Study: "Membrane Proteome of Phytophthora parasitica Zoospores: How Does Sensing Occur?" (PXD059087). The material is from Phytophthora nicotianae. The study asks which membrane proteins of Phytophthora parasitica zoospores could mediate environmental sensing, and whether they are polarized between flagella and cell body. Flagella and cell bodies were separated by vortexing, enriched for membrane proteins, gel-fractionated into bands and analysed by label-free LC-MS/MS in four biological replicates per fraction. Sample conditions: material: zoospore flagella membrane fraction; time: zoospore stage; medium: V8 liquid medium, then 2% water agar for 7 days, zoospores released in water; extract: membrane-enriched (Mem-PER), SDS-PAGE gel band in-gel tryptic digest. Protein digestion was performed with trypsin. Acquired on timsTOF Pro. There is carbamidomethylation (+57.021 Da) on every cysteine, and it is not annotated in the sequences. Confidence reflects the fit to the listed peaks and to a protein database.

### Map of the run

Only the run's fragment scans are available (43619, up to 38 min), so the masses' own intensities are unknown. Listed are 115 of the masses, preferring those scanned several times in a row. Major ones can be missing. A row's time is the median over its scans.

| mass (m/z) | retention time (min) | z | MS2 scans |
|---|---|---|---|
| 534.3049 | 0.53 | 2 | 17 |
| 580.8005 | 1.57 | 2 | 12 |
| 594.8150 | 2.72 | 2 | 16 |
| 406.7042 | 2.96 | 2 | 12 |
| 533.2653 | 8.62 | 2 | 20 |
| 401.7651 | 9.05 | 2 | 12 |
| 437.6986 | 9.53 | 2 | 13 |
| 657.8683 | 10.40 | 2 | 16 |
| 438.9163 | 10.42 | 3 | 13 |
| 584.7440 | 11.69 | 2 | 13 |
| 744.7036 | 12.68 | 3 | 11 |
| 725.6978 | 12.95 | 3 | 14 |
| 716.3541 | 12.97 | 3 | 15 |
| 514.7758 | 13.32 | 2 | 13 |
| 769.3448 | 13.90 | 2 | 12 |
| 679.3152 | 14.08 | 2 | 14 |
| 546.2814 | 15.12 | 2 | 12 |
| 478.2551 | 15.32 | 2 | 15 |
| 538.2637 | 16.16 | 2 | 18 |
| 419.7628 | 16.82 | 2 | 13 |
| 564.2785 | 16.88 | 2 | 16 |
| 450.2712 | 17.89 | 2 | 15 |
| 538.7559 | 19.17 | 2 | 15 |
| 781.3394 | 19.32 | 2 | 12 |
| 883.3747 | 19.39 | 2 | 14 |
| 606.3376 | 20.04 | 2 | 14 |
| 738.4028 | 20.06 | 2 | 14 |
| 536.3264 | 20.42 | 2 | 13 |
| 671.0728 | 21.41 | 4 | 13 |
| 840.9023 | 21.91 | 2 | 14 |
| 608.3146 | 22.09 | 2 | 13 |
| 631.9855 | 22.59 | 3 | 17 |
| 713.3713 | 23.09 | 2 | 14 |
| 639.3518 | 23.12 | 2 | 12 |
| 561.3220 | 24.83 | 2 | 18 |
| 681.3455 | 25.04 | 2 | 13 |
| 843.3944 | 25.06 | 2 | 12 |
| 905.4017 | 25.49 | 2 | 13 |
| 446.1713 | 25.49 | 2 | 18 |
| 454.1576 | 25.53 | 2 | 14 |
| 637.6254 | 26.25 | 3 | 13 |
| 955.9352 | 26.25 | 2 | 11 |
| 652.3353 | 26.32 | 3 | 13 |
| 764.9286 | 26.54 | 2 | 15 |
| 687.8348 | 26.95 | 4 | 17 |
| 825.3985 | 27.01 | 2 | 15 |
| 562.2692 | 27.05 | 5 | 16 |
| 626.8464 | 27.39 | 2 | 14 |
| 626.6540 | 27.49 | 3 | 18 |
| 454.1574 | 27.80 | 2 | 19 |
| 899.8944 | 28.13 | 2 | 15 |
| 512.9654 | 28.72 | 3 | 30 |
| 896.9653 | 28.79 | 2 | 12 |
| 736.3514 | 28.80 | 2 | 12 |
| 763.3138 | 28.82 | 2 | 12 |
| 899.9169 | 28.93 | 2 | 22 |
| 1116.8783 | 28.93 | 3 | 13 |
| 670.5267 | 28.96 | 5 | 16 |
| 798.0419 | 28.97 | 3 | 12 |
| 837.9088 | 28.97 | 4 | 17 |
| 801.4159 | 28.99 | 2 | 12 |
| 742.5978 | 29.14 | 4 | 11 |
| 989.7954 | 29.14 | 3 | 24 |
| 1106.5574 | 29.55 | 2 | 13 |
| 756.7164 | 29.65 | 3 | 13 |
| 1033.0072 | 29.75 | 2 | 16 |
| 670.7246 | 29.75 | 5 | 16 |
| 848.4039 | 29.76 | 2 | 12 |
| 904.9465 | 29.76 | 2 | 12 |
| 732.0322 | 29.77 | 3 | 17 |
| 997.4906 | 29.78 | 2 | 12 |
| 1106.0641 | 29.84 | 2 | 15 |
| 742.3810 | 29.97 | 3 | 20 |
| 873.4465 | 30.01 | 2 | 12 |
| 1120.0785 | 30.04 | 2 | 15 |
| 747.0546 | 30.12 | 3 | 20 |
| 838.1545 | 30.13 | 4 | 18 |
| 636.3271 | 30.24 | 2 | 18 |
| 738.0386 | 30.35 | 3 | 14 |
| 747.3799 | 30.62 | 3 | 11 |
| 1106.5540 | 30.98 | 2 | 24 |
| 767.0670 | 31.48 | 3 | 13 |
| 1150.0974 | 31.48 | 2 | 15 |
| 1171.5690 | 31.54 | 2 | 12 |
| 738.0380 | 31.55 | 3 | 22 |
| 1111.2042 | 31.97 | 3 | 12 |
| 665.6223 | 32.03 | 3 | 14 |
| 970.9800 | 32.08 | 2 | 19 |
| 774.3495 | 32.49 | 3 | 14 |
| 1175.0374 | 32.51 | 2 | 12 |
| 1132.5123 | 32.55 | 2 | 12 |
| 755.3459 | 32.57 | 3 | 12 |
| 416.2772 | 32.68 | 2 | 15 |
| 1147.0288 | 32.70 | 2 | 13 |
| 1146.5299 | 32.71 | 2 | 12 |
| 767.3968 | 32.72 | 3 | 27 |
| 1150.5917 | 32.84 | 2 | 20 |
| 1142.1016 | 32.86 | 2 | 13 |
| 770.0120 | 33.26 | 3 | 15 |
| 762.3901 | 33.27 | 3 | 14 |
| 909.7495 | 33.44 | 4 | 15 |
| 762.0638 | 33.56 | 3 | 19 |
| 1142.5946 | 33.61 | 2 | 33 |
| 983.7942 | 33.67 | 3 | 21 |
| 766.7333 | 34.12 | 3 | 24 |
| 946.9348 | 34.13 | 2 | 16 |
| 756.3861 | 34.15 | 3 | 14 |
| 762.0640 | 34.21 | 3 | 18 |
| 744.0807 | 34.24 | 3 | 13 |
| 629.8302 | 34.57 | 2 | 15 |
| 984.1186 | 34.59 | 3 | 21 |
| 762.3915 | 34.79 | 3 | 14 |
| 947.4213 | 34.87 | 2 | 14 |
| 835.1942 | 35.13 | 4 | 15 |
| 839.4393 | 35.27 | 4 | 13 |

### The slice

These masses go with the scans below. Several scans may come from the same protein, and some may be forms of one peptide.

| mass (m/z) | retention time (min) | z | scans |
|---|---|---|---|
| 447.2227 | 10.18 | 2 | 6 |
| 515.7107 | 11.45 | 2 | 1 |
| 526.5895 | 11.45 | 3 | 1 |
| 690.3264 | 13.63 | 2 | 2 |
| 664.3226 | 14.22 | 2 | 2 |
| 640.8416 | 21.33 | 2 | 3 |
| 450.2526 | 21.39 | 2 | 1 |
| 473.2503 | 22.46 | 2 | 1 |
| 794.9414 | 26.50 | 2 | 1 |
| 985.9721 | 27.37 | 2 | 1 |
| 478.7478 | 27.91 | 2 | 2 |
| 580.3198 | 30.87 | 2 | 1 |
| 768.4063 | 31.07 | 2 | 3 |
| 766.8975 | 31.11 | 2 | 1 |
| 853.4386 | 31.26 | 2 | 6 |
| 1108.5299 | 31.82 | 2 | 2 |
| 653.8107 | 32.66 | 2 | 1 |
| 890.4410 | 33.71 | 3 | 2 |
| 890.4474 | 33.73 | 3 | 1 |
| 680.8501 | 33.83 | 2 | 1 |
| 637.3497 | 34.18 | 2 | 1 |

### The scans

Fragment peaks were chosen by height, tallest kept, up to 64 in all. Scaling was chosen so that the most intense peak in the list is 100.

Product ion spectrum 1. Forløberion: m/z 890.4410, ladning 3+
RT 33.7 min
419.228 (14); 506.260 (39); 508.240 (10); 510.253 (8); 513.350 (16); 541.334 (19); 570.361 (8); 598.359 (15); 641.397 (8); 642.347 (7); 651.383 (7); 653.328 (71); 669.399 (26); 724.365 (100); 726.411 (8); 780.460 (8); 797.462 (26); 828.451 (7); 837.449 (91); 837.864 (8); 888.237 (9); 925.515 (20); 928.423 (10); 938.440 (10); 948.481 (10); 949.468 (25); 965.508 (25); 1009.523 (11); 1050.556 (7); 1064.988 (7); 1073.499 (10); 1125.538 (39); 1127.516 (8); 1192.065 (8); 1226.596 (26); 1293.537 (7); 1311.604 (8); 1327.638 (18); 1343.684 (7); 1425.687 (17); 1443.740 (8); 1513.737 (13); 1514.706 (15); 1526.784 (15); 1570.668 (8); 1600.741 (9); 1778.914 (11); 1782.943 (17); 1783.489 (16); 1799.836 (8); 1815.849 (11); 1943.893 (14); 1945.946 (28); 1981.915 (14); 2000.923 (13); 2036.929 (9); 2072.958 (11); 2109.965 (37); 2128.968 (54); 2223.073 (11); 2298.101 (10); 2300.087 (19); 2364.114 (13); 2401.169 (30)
Peak labels: 419.228 (y(4)), 506.260 (y(5)), 541.334 (b(6)), 570.361 (a(7)), 598.359 (b(7)), 641.397 (a(8)), 651.383 (b(8)-H2O), 653.328 (y(6)), 669.399 (b(8)), 724.365 (y(7)), 726.411 (b(9)), 797.462 (b(10)), 837.449 (y(8)), 925.515 (b(12)), 928.423 (y(18)-NH3(2+)), 948.481 (y(9)-NH3), 965.508 (y(9)), 1064.988 (y(22)(2+)), 1125.538 (y(10)), 1192.065 (y(25)-NH3(2+)), 1226.596 (y(11)), 1327.638 (y(12)), 1425.687 (b(17)-H2O), 1443.740 (b(17)), 1513.737 (y(13)), 1526.784 (b(18)-H2O), 1600.741 (y(14)), 1815.849 (y(17)), 1943.893 (y(19)), 1945.946 (b(21)), 2000.923 (y(20)), 2128.968 (y(22))
Top hit: GLVTGLGAGAGAGSSWTTCQLAFSGNTK
Chance of being right: 0.99
From: Uncharacterized protein (AM587_10014799, W2N935)

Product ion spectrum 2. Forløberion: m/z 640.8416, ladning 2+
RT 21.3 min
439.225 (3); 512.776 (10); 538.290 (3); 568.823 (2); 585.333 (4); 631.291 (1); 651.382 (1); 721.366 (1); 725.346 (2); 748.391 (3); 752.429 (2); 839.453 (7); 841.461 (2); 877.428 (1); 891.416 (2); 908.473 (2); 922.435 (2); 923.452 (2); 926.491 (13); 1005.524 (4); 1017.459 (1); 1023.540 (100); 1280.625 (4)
Peak labels: 439.225 (y(3)), 538.290 (y(4)), 568.823 (y(10)(2+)), 585.333 (int PSSTIV), 651.382 (y(5)), 752.429 (y(6)), 839.453 (y(7)), 908.473 (y(8)-H2O), 926.491 (y(8)), 1005.524 (b(10)), 1023.540 (y(9))
Top hit: SGLPSSTIVYEK
Chance of being right: 0.99
From: Lipase (L914_04569, W2NSK2)

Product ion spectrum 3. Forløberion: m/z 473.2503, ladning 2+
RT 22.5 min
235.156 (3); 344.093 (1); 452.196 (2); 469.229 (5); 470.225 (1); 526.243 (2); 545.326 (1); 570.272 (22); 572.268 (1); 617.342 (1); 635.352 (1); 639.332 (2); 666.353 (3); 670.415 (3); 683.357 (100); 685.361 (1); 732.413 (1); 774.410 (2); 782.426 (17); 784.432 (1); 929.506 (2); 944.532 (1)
Peak labels: 452.196 (y(3)-NH3), 469.229 (y(3)), 570.272 (y(4)), 683.357 (y(5)), 782.426 (y(6))
Top hit: YVLTMYR
Chance of being right: 0.99
From: Lipase (L914_04569, W2NSK2)

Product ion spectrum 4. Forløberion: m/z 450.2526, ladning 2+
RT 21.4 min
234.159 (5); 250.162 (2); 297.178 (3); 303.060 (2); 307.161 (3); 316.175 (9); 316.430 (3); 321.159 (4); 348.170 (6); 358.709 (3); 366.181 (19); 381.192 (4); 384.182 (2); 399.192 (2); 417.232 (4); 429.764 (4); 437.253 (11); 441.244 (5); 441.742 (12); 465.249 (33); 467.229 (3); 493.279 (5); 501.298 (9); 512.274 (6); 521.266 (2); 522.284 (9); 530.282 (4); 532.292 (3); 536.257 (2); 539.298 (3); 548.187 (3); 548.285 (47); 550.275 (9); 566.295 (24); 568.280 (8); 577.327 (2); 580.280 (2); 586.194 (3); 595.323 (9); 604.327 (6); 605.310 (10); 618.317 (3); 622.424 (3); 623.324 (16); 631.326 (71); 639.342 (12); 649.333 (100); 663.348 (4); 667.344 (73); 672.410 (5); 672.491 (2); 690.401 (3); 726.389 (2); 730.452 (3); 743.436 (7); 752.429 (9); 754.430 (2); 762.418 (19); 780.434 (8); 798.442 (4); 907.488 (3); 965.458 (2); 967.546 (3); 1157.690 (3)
Peak labels: 348.170 (b(3)-H2O), 366.181 (b(3)), 417.232 (y(4)-H2O), 437.253 (a(4)), 441.244 (precursor-H2O(2+)), 465.249 (b(4)), 548.285 (b(5)-H2O), 566.295 (b(5)), 631.326 (y(6)-H2O), 649.333 (y(6)), 667.344 (b(6)), 752.429 (a(7)), 762.418 (y(7)), 780.434 (b(7))
Top hit: HLDVTTLT
Chance of being right: 0.90
From: Transmembrane protein (L916_05087, W2JE32)

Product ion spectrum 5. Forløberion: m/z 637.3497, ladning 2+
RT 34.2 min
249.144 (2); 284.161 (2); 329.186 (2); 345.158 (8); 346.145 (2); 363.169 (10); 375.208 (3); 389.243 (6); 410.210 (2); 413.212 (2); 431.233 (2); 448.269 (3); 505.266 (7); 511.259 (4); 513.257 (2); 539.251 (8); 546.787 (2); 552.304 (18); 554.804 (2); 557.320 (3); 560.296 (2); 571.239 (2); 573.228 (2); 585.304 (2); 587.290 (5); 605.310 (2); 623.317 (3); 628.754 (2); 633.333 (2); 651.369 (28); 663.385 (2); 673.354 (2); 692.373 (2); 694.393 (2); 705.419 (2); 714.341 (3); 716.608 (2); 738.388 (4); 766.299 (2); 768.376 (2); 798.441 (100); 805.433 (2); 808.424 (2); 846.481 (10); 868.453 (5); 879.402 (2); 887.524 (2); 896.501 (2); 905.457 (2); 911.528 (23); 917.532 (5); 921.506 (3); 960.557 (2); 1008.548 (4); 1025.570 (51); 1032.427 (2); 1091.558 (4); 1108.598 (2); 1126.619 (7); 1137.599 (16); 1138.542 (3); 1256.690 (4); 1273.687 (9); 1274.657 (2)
Peak labels: 345.158 (b(3)-H2O), 346.145 (b(3)-NH3), 363.169 (b(3)), 389.243 (y(3)), 410.210 (int FVY), 505.266 (int VYEI), 539.251 (int FVYE), 552.304 (y(4)), 554.804 (y(9)-H2O(2+)), 605.310 (b(5)-H2O), 623.317 (b(5)), 651.369 (y(5)), 798.441 (y(6)), 911.528 (y(7)), 1008.548 (y(8)-NH3), 1025.570 (y(8)), 1108.598 (y(9)-H2O), 1126.619 (y(9)), 1273.687 (precursor)
Top hit: FTNIFVYEIK
Chance of being right: 0.99
From: Transmembrane protein (L916_05087, W2JE32)

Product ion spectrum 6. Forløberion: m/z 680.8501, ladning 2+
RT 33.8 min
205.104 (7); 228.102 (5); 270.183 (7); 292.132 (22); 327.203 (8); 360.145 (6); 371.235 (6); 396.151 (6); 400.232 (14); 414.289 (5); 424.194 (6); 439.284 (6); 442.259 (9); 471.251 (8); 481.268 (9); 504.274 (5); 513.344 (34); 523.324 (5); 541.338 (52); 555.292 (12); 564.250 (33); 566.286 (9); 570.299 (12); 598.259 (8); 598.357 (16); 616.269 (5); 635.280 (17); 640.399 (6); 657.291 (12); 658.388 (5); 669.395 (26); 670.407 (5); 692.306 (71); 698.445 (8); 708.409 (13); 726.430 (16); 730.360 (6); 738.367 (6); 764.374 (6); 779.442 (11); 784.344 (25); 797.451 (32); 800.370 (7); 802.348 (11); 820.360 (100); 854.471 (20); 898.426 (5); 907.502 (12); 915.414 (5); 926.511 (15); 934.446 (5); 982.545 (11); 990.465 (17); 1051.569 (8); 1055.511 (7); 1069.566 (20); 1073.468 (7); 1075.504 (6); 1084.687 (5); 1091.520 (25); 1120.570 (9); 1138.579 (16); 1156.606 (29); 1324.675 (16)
Relative to scan 1, the neutral mass is about 1308.62 Da lighter. Shared peaks include that scan's b(6), b(7), b(8) and b(10). Moved by the same mass: scan 1's y(14) to 292.132 (y(2) here), y(19) to 635.280 (y(7) here), y(20) to 692.306 (y(8) here), y(22) to 820.360 (y(10) here).
Peak labels: 270.183 (b(3)), 292.132 (y(2)), 371.235 (b(4)), 513.344 (a(6)), 523.324 (b(6)-H2O), 541.338 (b(6)), 564.250 (y(6)), 598.357 (b(7)), 635.280 (y(7)), 669.395 (b(8)), 692.306 (y(8)), 708.409 (b(9)-H2O), 726.430 (b(9)), 779.442 (b(10)-H2O), 797.451 (b(10)), 802.348 (y(10)-H2O), 820.360 (y(10)), 854.471 (b(11)), 907.502 (b(12)-H2O), 915.414 (y(11)-H2O), 982.545 (b(13)), 990.465 (y(12)), 1051.569 (b(14)-H2O), 1069.566 (b(14)), 1091.520 (y(13)), 1138.579 (b(15)-H2O), 1156.606 (b(15))
Top hit: GLVTGLGAGAGAGSSW
Chance of being right: 0.99
From: Uncharacterized protein (AM587_10014799, W2N935)

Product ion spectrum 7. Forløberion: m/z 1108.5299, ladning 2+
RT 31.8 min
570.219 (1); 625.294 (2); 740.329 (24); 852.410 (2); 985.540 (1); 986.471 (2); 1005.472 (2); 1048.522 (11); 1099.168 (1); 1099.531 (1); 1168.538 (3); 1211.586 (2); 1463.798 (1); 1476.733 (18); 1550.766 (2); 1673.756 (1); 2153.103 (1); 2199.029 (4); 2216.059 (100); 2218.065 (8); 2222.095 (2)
Peak labels: 625.294 (b(6)), 740.329 (b(7)), 852.410 (y(7)), 1005.472 (b(10)), 1048.522 (y(9)), 1099.531 (precursor-H2O(2+)), 1168.538 (b(11)), 1211.586 (y(10)), 1476.733 (y(13)), 2216.059 (precursor)
Top hit: AVYGSFDPPAYPVGNM[Oxidation]VYPR
Chance of being right: 0.90
From: Lipase (L914_04569, W2NSK2)

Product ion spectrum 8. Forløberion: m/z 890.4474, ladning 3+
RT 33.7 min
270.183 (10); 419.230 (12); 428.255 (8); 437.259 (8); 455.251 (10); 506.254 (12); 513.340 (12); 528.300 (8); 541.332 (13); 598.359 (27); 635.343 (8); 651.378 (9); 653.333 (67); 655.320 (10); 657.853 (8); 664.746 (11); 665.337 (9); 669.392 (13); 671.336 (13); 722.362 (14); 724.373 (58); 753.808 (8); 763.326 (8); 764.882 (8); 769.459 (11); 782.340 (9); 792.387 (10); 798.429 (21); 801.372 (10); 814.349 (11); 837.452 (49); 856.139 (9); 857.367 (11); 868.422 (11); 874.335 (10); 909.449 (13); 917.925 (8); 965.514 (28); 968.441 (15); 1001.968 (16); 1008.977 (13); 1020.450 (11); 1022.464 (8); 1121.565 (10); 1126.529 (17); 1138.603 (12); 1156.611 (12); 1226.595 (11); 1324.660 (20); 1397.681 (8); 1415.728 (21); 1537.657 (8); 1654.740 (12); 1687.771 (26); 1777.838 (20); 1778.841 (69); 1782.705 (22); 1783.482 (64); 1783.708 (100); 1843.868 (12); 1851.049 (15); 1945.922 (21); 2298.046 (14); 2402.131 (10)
The same precursor as scan 1 and at about the same time. Recurring here: that scan's b(21), y(4), y(5), y(6), y(7), y(8), y(9) and y(11).
Peak labels: 270.183 (b(3)), 419.230 (y(4)), 428.255 (b(5)), 506.254 (y(5)), 513.340 (a(6)), 541.332 (b(6)), 598.359 (b(7)), 651.378 (b(8)-H2O), 653.333 (y(6)), 655.320 (y(12)-H2O(2+)), 669.392 (b(8)), 724.373 (y(7)), 837.452 (y(8)), 965.514 (y(9)), 1138.603 (b(15)-H2O), 1156.611 (b(15)), 1226.595 (y(11)), 1324.660 (b(16)-H2O), 1687.771 (y(15)), 1945.922 (b(21))
Top hit: GLVTGLGAGAGAGSSWTTCQLAFSGNTK
Chance of being right: 0.99
From: Uncharacterized protein (AM587_10014799, W2N935)

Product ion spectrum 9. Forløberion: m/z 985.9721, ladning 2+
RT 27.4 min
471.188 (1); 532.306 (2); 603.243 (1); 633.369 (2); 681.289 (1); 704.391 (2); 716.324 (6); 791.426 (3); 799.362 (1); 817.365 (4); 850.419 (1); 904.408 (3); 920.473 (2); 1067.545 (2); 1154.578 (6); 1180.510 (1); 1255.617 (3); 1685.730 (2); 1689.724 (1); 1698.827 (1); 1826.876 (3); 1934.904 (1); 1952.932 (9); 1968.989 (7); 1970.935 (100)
Peak labels: 471.188 (b(5)-NH3), 532.306 (y(6)), 603.243 (b(6)), 633.369 (y(7)), 704.391 (y(8)), 716.324 (b(7)), 791.426 (y(9)), 799.362 (b(8)-H2O), 817.365 (b(8)), 904.408 (b(9)), 920.473 (y(10)), 1067.545 (y(11)), 1154.578 (y(12)), 1180.510 (b(11)), 1255.617 (y(13)), 1698.827 (y(17)), 1826.876 (y(18)), 1970.935 (precursor)
Top hit: GSQQSDLTSFESATGAGLSK
Chance of being right: 0.99
From: Transmembrane protein (L916_05087, W2JE32)

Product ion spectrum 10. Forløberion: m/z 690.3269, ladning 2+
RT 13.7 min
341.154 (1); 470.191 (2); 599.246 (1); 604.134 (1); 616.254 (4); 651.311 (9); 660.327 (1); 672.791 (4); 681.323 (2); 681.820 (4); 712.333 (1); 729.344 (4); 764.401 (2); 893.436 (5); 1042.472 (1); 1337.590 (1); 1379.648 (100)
Peak labels: 470.191 (b(4)-NH3), 616.254 (b(5)), 651.311 (y(5)), 681.323 (precursor-H2O(2+)), 681.820 (precursor-NH3(2+)), 729.344 (b(6)), 764.401 (y(6)), 893.436 (y(7)), 1042.472 (b(9)), 1379.648 (precursor)
Top hit: [Acetyl]-SDNKEIPSEYR
Chance of being right: 0.90
From: Uncharacterized protein (AM587_10014799, W2N935)

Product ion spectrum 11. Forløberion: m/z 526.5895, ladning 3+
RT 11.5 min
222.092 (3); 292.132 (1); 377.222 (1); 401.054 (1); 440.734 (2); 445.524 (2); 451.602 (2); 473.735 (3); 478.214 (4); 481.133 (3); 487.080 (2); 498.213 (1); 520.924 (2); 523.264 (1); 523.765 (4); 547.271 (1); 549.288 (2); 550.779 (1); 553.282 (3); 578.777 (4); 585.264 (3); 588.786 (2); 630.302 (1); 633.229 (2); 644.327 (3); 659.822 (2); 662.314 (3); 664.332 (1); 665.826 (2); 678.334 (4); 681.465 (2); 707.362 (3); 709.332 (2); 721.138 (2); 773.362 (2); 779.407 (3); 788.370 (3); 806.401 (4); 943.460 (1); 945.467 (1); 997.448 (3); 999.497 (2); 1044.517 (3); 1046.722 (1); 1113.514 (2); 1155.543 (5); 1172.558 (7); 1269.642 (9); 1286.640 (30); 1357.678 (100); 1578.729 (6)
Peak labels: 292.132 (b(3)), 520.924 (precursor-NH3(3+)), 550.779 (b(10)(2+)), 578.777 (y(10)-NH3(2+)), 678.334 (y(6)), 806.401 (y(7)), 943.460 (y(8)), 999.497 (b(9)), 1044.517 (y(9)), 1155.543 (y(10)-H2O), 1286.640 (y(11)), 1357.678 (y(12))
Top hit: GYAIETHQVTTSDR
Chance of being right: 0.99
From: Lipase (L914_04569, W2NSK2)

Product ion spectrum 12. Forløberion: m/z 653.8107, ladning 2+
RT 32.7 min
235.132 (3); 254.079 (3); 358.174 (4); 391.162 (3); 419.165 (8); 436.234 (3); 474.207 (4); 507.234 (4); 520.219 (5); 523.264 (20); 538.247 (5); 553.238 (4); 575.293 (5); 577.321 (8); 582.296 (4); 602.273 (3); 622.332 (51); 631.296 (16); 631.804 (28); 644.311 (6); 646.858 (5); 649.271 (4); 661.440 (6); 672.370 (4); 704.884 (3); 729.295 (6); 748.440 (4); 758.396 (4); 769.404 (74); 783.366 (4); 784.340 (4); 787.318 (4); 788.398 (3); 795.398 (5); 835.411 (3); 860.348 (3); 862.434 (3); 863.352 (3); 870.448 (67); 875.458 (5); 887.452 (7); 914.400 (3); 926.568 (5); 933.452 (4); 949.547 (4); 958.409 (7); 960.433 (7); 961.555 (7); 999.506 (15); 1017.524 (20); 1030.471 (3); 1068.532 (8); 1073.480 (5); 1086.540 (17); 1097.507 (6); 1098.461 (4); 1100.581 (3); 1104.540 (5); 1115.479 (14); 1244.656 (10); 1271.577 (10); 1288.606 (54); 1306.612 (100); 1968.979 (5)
Peak labels: 436.234 (y(3)), 523.264 (y(4)), 622.332 (y(5)), 769.404 (y(6)), 784.340 (b(7)), 870.448 (y(7)), 999.506 (y(8)-H2O), 1017.524 (y(8)), 1086.540 (y(9)-H2O), 1104.540 (y(9)), 1115.479 (b(10)-NH3), 1306.612 (precursor)
Top hit: DSSFTFVSNFR
Chance of being right: 0.99
From: Lipase (L914_04569, W2NSK2)

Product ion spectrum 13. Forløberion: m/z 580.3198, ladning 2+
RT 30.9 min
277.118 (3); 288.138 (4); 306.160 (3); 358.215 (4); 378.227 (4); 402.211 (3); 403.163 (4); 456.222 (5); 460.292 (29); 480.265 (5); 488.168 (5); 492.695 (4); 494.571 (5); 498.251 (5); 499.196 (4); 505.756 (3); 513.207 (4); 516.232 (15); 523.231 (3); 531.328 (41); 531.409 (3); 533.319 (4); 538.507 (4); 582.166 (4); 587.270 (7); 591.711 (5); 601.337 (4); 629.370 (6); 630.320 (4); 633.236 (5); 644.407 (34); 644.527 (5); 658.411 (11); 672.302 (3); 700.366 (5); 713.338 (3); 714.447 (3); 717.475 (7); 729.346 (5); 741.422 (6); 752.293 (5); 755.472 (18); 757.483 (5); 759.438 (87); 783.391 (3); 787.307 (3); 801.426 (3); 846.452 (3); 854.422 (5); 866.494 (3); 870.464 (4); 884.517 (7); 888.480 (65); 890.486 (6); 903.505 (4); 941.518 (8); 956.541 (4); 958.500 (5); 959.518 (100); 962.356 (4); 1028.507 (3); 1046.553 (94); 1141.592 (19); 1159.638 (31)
Peak labels: 460.292 (y(4)), 480.265 (y(9)(2+)), 516.232 (b(5)), 531.328 (y(5)), 644.407 (y(6)), 741.422 (y(7)-H2O), 759.438 (y(7)), 783.391 (b(8)-H2O), 854.422 (b(9)-H2O), 870.464 (y(8)-H2O), 888.480 (y(8)), 941.518 (y(9)-H2O), 959.518 (y(9)), 1046.553 (y(10)), 1159.638 (precursor)
Top hit: ISAEDLATALR
Chance of being right: 0.99
From: Dual specificity phosphatase Cdc25 (AM587_10013875, W2M024)

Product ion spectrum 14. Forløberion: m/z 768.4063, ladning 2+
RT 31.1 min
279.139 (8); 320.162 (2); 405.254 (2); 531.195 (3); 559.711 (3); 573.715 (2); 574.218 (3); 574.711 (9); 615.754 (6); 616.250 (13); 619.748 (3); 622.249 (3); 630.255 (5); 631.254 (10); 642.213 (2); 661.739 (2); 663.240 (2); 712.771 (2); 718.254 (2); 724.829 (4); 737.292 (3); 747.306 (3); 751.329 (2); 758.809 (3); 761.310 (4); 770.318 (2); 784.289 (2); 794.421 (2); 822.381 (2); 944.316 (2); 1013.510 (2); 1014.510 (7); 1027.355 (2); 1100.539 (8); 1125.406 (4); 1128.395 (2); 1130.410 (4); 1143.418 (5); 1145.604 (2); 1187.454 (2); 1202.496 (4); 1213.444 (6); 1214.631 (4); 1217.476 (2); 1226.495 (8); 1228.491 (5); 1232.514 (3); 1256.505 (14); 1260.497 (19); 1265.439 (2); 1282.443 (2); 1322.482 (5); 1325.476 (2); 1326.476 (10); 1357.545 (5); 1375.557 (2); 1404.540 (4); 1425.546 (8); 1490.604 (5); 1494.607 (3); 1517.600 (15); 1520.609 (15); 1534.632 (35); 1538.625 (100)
Peak labels: 320.162 (b(3)), 1013.510 (y(8)), 1014.510 (y(8)+i), 1100.539 (y(9))
Top hit: YGVISGYENYIVR isolated at M+3
Chance of being right: 0.40
From: Transmembrane protein (L916_05087, W2JE32), if the peptide is right

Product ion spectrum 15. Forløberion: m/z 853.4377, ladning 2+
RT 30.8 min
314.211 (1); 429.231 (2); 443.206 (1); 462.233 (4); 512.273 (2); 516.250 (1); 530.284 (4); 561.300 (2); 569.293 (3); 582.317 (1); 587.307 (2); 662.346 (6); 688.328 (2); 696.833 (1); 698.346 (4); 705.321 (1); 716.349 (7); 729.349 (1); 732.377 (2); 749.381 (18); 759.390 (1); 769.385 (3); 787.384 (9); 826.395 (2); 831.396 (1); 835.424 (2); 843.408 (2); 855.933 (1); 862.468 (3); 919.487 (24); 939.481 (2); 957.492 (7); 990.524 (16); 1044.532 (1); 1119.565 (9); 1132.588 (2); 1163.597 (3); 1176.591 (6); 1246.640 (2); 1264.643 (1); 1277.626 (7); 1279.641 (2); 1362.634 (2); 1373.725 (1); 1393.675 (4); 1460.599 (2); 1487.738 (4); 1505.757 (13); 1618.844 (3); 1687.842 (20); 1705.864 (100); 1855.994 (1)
Peak labels: 314.211 (b(3)), 429.231 (b(4)), 462.233 (y(4)), 512.273 (b(5)-H2O), 530.284 (b(5)), 561.300 (y(5)), 569.293 (b(6)-H2O), 587.307 (b(6)), 662.346 (y(6)), 688.328 (y(14)-NH3(2+)), 696.833 (y(14)(2+)), 698.346 (b(7)-H2O), 716.349 (b(7)), 749.381 (y(7)), 759.390 (a(8)), 769.385 (b(8)-H2O), 787.384 (b(8)), 826.395 (b(9)-H2O), 862.468 (y(8)), 919.487 (y(9)), 939.481 (b(10)-H2O), 957.492 (b(10)), 990.524 (y(10)), 1044.532 (b(11)), 1119.565 (y(11)), 1176.591 (y(12)), 1277.626 (y(13)), 1487.738 (y(15)-H2O), 1505.757 (y(15)), 1618.844 (y(16)), 1705.864 (precursor)
Top hit: SLLDTGEAGLSTVEASR
Chance of being right: 0.99
From: Plasma membrane ATPase (L917_03769, W2LPP5)

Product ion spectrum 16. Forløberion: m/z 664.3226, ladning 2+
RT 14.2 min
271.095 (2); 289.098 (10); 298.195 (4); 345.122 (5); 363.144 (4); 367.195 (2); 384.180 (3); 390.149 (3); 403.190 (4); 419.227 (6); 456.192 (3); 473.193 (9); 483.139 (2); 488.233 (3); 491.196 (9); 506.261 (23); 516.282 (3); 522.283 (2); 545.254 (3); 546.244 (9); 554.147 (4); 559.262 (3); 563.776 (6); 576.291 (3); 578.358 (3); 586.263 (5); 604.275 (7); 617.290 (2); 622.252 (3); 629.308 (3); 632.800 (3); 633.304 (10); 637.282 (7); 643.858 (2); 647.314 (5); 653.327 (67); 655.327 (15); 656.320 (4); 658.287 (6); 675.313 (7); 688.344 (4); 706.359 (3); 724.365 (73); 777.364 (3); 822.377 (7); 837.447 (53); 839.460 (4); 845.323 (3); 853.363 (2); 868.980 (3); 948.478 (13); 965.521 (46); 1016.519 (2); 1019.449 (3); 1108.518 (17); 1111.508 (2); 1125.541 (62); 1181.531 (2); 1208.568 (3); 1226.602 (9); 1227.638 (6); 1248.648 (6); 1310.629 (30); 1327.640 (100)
Relative to scan 1, the neutral mass is about 1341.67 Da lighter. Shared peaks include that scan's y(4), y(5), y(6), y(7), y(8), y(9), y(10) and y(11). Shifted by that mass: scan 1's b(21) to 604.275 (b(5) here).
Peak labels: 289.098 (int CQ), 345.122 (b(3)-H2O), 390.149 (int TCQ), 419.227 (y(4)), 491.196 (b(4)), 506.261 (y(5)), 586.263 (b(5)-H2O), 604.275 (b(5)), 653.327 (y(6)), 658.287 (b(6)-NH3), 675.313 (b(6)), 706.359 (y(7)-H2O), 724.365 (y(7)), 822.377 (b(7)), 837.447 (y(8)), 948.478 (y(9)-NH3), 965.521 (y(9)), 1108.518 (y(10)-NH3), 1125.541 (y(10)), 1181.531 (b(11)), 1208.568 (y(11)-H2O), 1226.602 (y(11)), 1327.640 (precursor)
Top hit: TTCQLAFSGNTK
Chance of being right: 0.99
From: Uncharacterized protein (AM587_10014799, W2N935)

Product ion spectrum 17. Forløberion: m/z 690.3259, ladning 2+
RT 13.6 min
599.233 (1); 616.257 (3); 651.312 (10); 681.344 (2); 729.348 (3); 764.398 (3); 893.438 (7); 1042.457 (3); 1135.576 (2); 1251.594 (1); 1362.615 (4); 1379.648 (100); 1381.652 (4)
Same precursor as scan 10 and at about the same time. The peaks in common include scan 10's b(5), b(6), b(9), y(5), y(6) and y(7).
Peak labels: 599.233 (b(5)-NH3), 616.257 (b(5)), 651.312 (y(5)), 729.348 (b(6)), 764.398 (y(6)), 893.438 (y(7)), 1042.457 (b(9)), 1135.576 (y(9)), 1379.648 (precursor)
Top hit: [Acetyl]-SDNKEIPSEYR
Chance of being right: 0.99
From: Uncharacterized protein (AM587_10014799, W2N935)

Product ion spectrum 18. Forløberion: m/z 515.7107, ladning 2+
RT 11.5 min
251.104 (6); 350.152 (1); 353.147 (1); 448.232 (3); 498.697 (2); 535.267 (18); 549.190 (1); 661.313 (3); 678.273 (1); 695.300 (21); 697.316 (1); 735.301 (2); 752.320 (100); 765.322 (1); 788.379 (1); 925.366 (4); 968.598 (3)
Peak labels: 251.104 (a(2)), 448.232 (y(3)), 535.267 (y(4)), 678.273 (y(5)-NH3), 695.300 (y(5)), 735.301 (y(6)-NH3), 752.320 (y(6))
Top hit: DYGCSCLR
Chance of being right: 0.99
From: Lipase (L914_04569, W2NSK2)

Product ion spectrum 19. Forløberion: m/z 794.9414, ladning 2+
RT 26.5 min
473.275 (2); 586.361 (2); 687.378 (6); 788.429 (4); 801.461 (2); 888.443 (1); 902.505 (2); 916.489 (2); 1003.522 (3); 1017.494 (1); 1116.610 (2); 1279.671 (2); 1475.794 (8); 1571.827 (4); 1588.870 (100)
Peak labels: 473.275 (b(4)), 586.361 (b(5)), 687.378 (y(7)), 788.429 (y(8)), 801.461 (b(7)), 902.505 (b(8)), 916.489 (y(9)), 1003.522 (y(10)), 1116.610 (y(11)), 1279.671 (y(12)), 1475.794 (y(14)), 1588.870 (precursor)
Top hit: IPVYLSQTPAGTSVR
Chance of being right: 0.99
From: Lipase (L914_04569, W2NSK2)

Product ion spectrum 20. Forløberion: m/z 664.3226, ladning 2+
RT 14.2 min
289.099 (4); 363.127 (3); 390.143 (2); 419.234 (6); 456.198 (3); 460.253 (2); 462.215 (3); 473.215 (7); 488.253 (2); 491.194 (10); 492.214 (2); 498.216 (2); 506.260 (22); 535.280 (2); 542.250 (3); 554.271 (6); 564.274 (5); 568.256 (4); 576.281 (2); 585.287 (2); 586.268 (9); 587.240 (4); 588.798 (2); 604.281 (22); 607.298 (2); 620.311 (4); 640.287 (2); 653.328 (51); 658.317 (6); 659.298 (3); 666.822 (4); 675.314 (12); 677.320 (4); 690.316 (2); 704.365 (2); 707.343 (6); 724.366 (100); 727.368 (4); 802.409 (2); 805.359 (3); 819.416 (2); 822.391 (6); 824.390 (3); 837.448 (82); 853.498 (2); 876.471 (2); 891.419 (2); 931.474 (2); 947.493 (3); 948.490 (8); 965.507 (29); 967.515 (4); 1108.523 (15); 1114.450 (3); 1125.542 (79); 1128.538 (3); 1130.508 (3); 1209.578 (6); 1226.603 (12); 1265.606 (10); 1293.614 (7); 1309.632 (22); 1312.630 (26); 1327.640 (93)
Same precursor as scan 16 and at about the same time. Shared peaks include that scan's b(7), y(5), y(6), y(7), y(8), y(9), y(10) and y(11).
Peak labels: 289.099 (int CQ), 363.127 (b(3)), 390.143 (int TCQ), 419.234 (y(8)(2+)), 488.253 (y(5)-H2O), 491.194 (b(4)), 506.260 (y(5)), 554.271 (y(10)-H2O(2+)), 576.281 (a(5)), 586.268 (b(5)-H2O), 587.240 (b(5)-NH3), 604.281 (b(5)), 653.328 (y(6)), 675.314 (b(6)), 707.343 (y(7)-NH3), 724.366 (y(7)), 805.359 (b(7)-NH3), 822.391 (b(7)), 837.448 (y(8)), 891.419 (b(8)-H2O), 947.493 (y(9)-H2O), 948.490 (y(9)-NH3), 965.507 (y(9)), 1108.523 (y(10)-NH3), 1125.542 (y(10)), 1209.578 (y(11)-NH3), 1226.603 (y(11)), 1327.640 (precursor)
Top hit: TTCQLAFSGNTK
Chance of being right: 0.99
From: Uncharacterized protein (AM587_10014799, W2N935)

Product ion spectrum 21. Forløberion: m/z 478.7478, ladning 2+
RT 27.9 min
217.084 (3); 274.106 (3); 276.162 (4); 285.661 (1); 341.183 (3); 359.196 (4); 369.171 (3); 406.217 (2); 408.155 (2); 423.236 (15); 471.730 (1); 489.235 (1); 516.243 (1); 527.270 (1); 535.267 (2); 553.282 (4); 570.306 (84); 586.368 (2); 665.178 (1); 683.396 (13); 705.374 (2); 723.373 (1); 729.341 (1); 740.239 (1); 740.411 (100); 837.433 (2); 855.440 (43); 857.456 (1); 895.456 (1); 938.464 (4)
Peak labels: 217.084 (b(2)), 274.106 (b(3)), 276.162 (y(2)), 285.661 (y(4)(2+)), 369.171 (b(4)-H2O), 423.236 (y(3)), 516.243 (b(5)-H2O), 553.282 (y(4)-NH3), 570.306 (y(4)), 683.396 (y(5)), 723.373 (y(6)-NH3), 740.411 (y(6)), 837.433 (y(7)-H2O), 855.440 (y(7))
Top hit: TDGLFFTR
Chance of being right: 0.99
From: Plasma membrane ATPase (L917_03769, W2LPP5)

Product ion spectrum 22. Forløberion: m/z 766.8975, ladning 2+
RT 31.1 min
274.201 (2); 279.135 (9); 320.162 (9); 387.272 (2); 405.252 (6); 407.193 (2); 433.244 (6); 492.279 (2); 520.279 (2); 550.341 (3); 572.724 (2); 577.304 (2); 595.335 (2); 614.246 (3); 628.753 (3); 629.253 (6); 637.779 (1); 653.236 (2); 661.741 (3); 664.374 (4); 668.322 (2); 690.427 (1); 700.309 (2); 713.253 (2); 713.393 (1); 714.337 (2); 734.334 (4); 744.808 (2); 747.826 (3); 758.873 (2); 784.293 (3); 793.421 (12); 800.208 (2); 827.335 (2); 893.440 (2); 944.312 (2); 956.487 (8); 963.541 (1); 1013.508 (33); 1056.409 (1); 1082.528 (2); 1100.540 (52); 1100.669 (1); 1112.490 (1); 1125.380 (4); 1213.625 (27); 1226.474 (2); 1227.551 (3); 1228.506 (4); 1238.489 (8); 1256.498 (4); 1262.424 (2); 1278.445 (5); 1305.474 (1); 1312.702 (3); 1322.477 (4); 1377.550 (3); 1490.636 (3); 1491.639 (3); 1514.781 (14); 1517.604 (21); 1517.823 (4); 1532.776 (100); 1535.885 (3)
Peak labels: 320.162 (b(3)), 387.272 (y(3)), 405.252 (a(4)), 433.244 (b(4)), 520.279 (b(5)), 550.341 (y(4)), 577.304 (b(6)), 664.374 (y(5)), 793.421 (y(6)), 956.487 (y(7)), 1013.508 (y(8)), 1082.528 (y(9)-H2O), 1100.540 (y(9)), 1213.625 (y(10)), 1312.702 (y(11)), 1532.776 (precursor)
Top hit: YGVISGYENYIVR
Chance of being right: 0.99
From: Transmembrane protein (L916_05087, W2JE32)

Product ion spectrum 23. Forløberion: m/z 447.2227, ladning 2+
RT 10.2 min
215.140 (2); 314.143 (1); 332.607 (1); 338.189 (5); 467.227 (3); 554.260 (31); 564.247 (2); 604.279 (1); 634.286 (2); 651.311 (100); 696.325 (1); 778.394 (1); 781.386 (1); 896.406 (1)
Peak labels: 215.140 (a(2)), 338.189 (y(2)), 467.227 (y(3)), 554.260 (y(4)), 634.286 (y(5)-NH3), 651.311 (y(5))
Top hit: EIPSEYR
Chance of being right: 0.99
From: Uncharacterized protein (AM587_10014799, W2N935)

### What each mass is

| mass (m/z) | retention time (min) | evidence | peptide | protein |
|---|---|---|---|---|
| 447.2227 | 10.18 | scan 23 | EIPSEYR | Uncharacterized protein (W2N935) |
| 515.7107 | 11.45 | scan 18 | DYGCSCLR | Lipase (W2NSK2) |
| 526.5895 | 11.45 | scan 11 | GYAIETHQVTTSDR | Lipase (W2NSK2) |
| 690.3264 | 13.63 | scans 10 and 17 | [Acetyl]-SDNKEIPSEYR | Uncharacterized protein (W2N935) |
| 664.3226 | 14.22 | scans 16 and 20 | TTCQLAFSGNTK | Uncharacterized protein (W2N935) |
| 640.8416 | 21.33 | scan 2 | SGLPSSTIVYEK | Lipase (W2NSK2) |
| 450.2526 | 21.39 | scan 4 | HLDVTTLT | Transmembrane protein (W2JE32) |
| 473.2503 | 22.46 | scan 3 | YVLTMYR | Lipase (W2NSK2) |
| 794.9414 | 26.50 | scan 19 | IPVYLSQTPAGTSVR | Lipase (W2NSK2) |
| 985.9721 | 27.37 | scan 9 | GSQQSDLTSFESATGAGLSK | Transmembrane protein (W2JE32) |
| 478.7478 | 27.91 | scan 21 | TDGLFFTR | Plasma membrane ATPase (W2LPP5) |
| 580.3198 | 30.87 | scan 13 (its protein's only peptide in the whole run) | ISAEDLATALR | Dual specificity phosphatase Cdc25 (W2M024) (rests on one peptide) |
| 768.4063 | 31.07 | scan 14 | YGVISGYENYIVR isolated at M+3 (only a guess) | Transmembrane protein (W2JE32), if the peptide is right |
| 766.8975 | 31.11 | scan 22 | YGVISGYENYIVR | Transmembrane protein (W2JE32) |
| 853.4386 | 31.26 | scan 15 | SLLDTGEAGLSTVEASR | Plasma membrane ATPase (W2LPP5) |
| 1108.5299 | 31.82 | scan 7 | AVYGSFDPPAYPVGNM[Oxidation]VYPR | Lipase (W2NSK2) |
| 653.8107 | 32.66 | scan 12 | DSSFTFVSNFR | Lipase (W2NSK2) |
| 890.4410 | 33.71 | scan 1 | GLVTGLGAGAGAGSSWTTCQLAFSGNTK | Uncharacterized protein (W2N935) |
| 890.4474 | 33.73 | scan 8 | GLVTGLGAGAGAGSSWTTCQLAFSGNTK | Uncharacterized protein (W2N935) |
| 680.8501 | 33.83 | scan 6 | GLVTGLGAGAGAGSSW | Uncharacterized protein (W2N935) |
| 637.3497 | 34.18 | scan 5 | FTNIFVYEIK | Transmembrane protein (W2JE32) |

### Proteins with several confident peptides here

- Scans 1, 6, 8, 10, 16, 17, 20 and 23: 5 peptides of Uncharacterized protein (AM587_10014799, W2N935). These scans cover residues 2-12 and 50-77 of its 100 residues.
- Scans 2, 3, 7, 11, 12, 18 and 19: 7 peptides of Lipase (L914_04569, W2NSK2). These scans cover residues 60-80, 109-119, 295-309, 327-334, 350-369 and 391-402 of its 438 residues.
- Scans 4, 5, 9 and 22: 4 peptides of Transmembrane protein (L916_05087, W2JE32). These scans cover residues 577-596, 598-610, 653-662 and 686-693 of its 693 residues. Scan 14 may belong here too.
- Scans 15 and 21: 2 peptides of Plasma membrane ATPase (L917_03769, W2LPP5). These scans cover residues 33-49 and 803-810 of its 965 residues.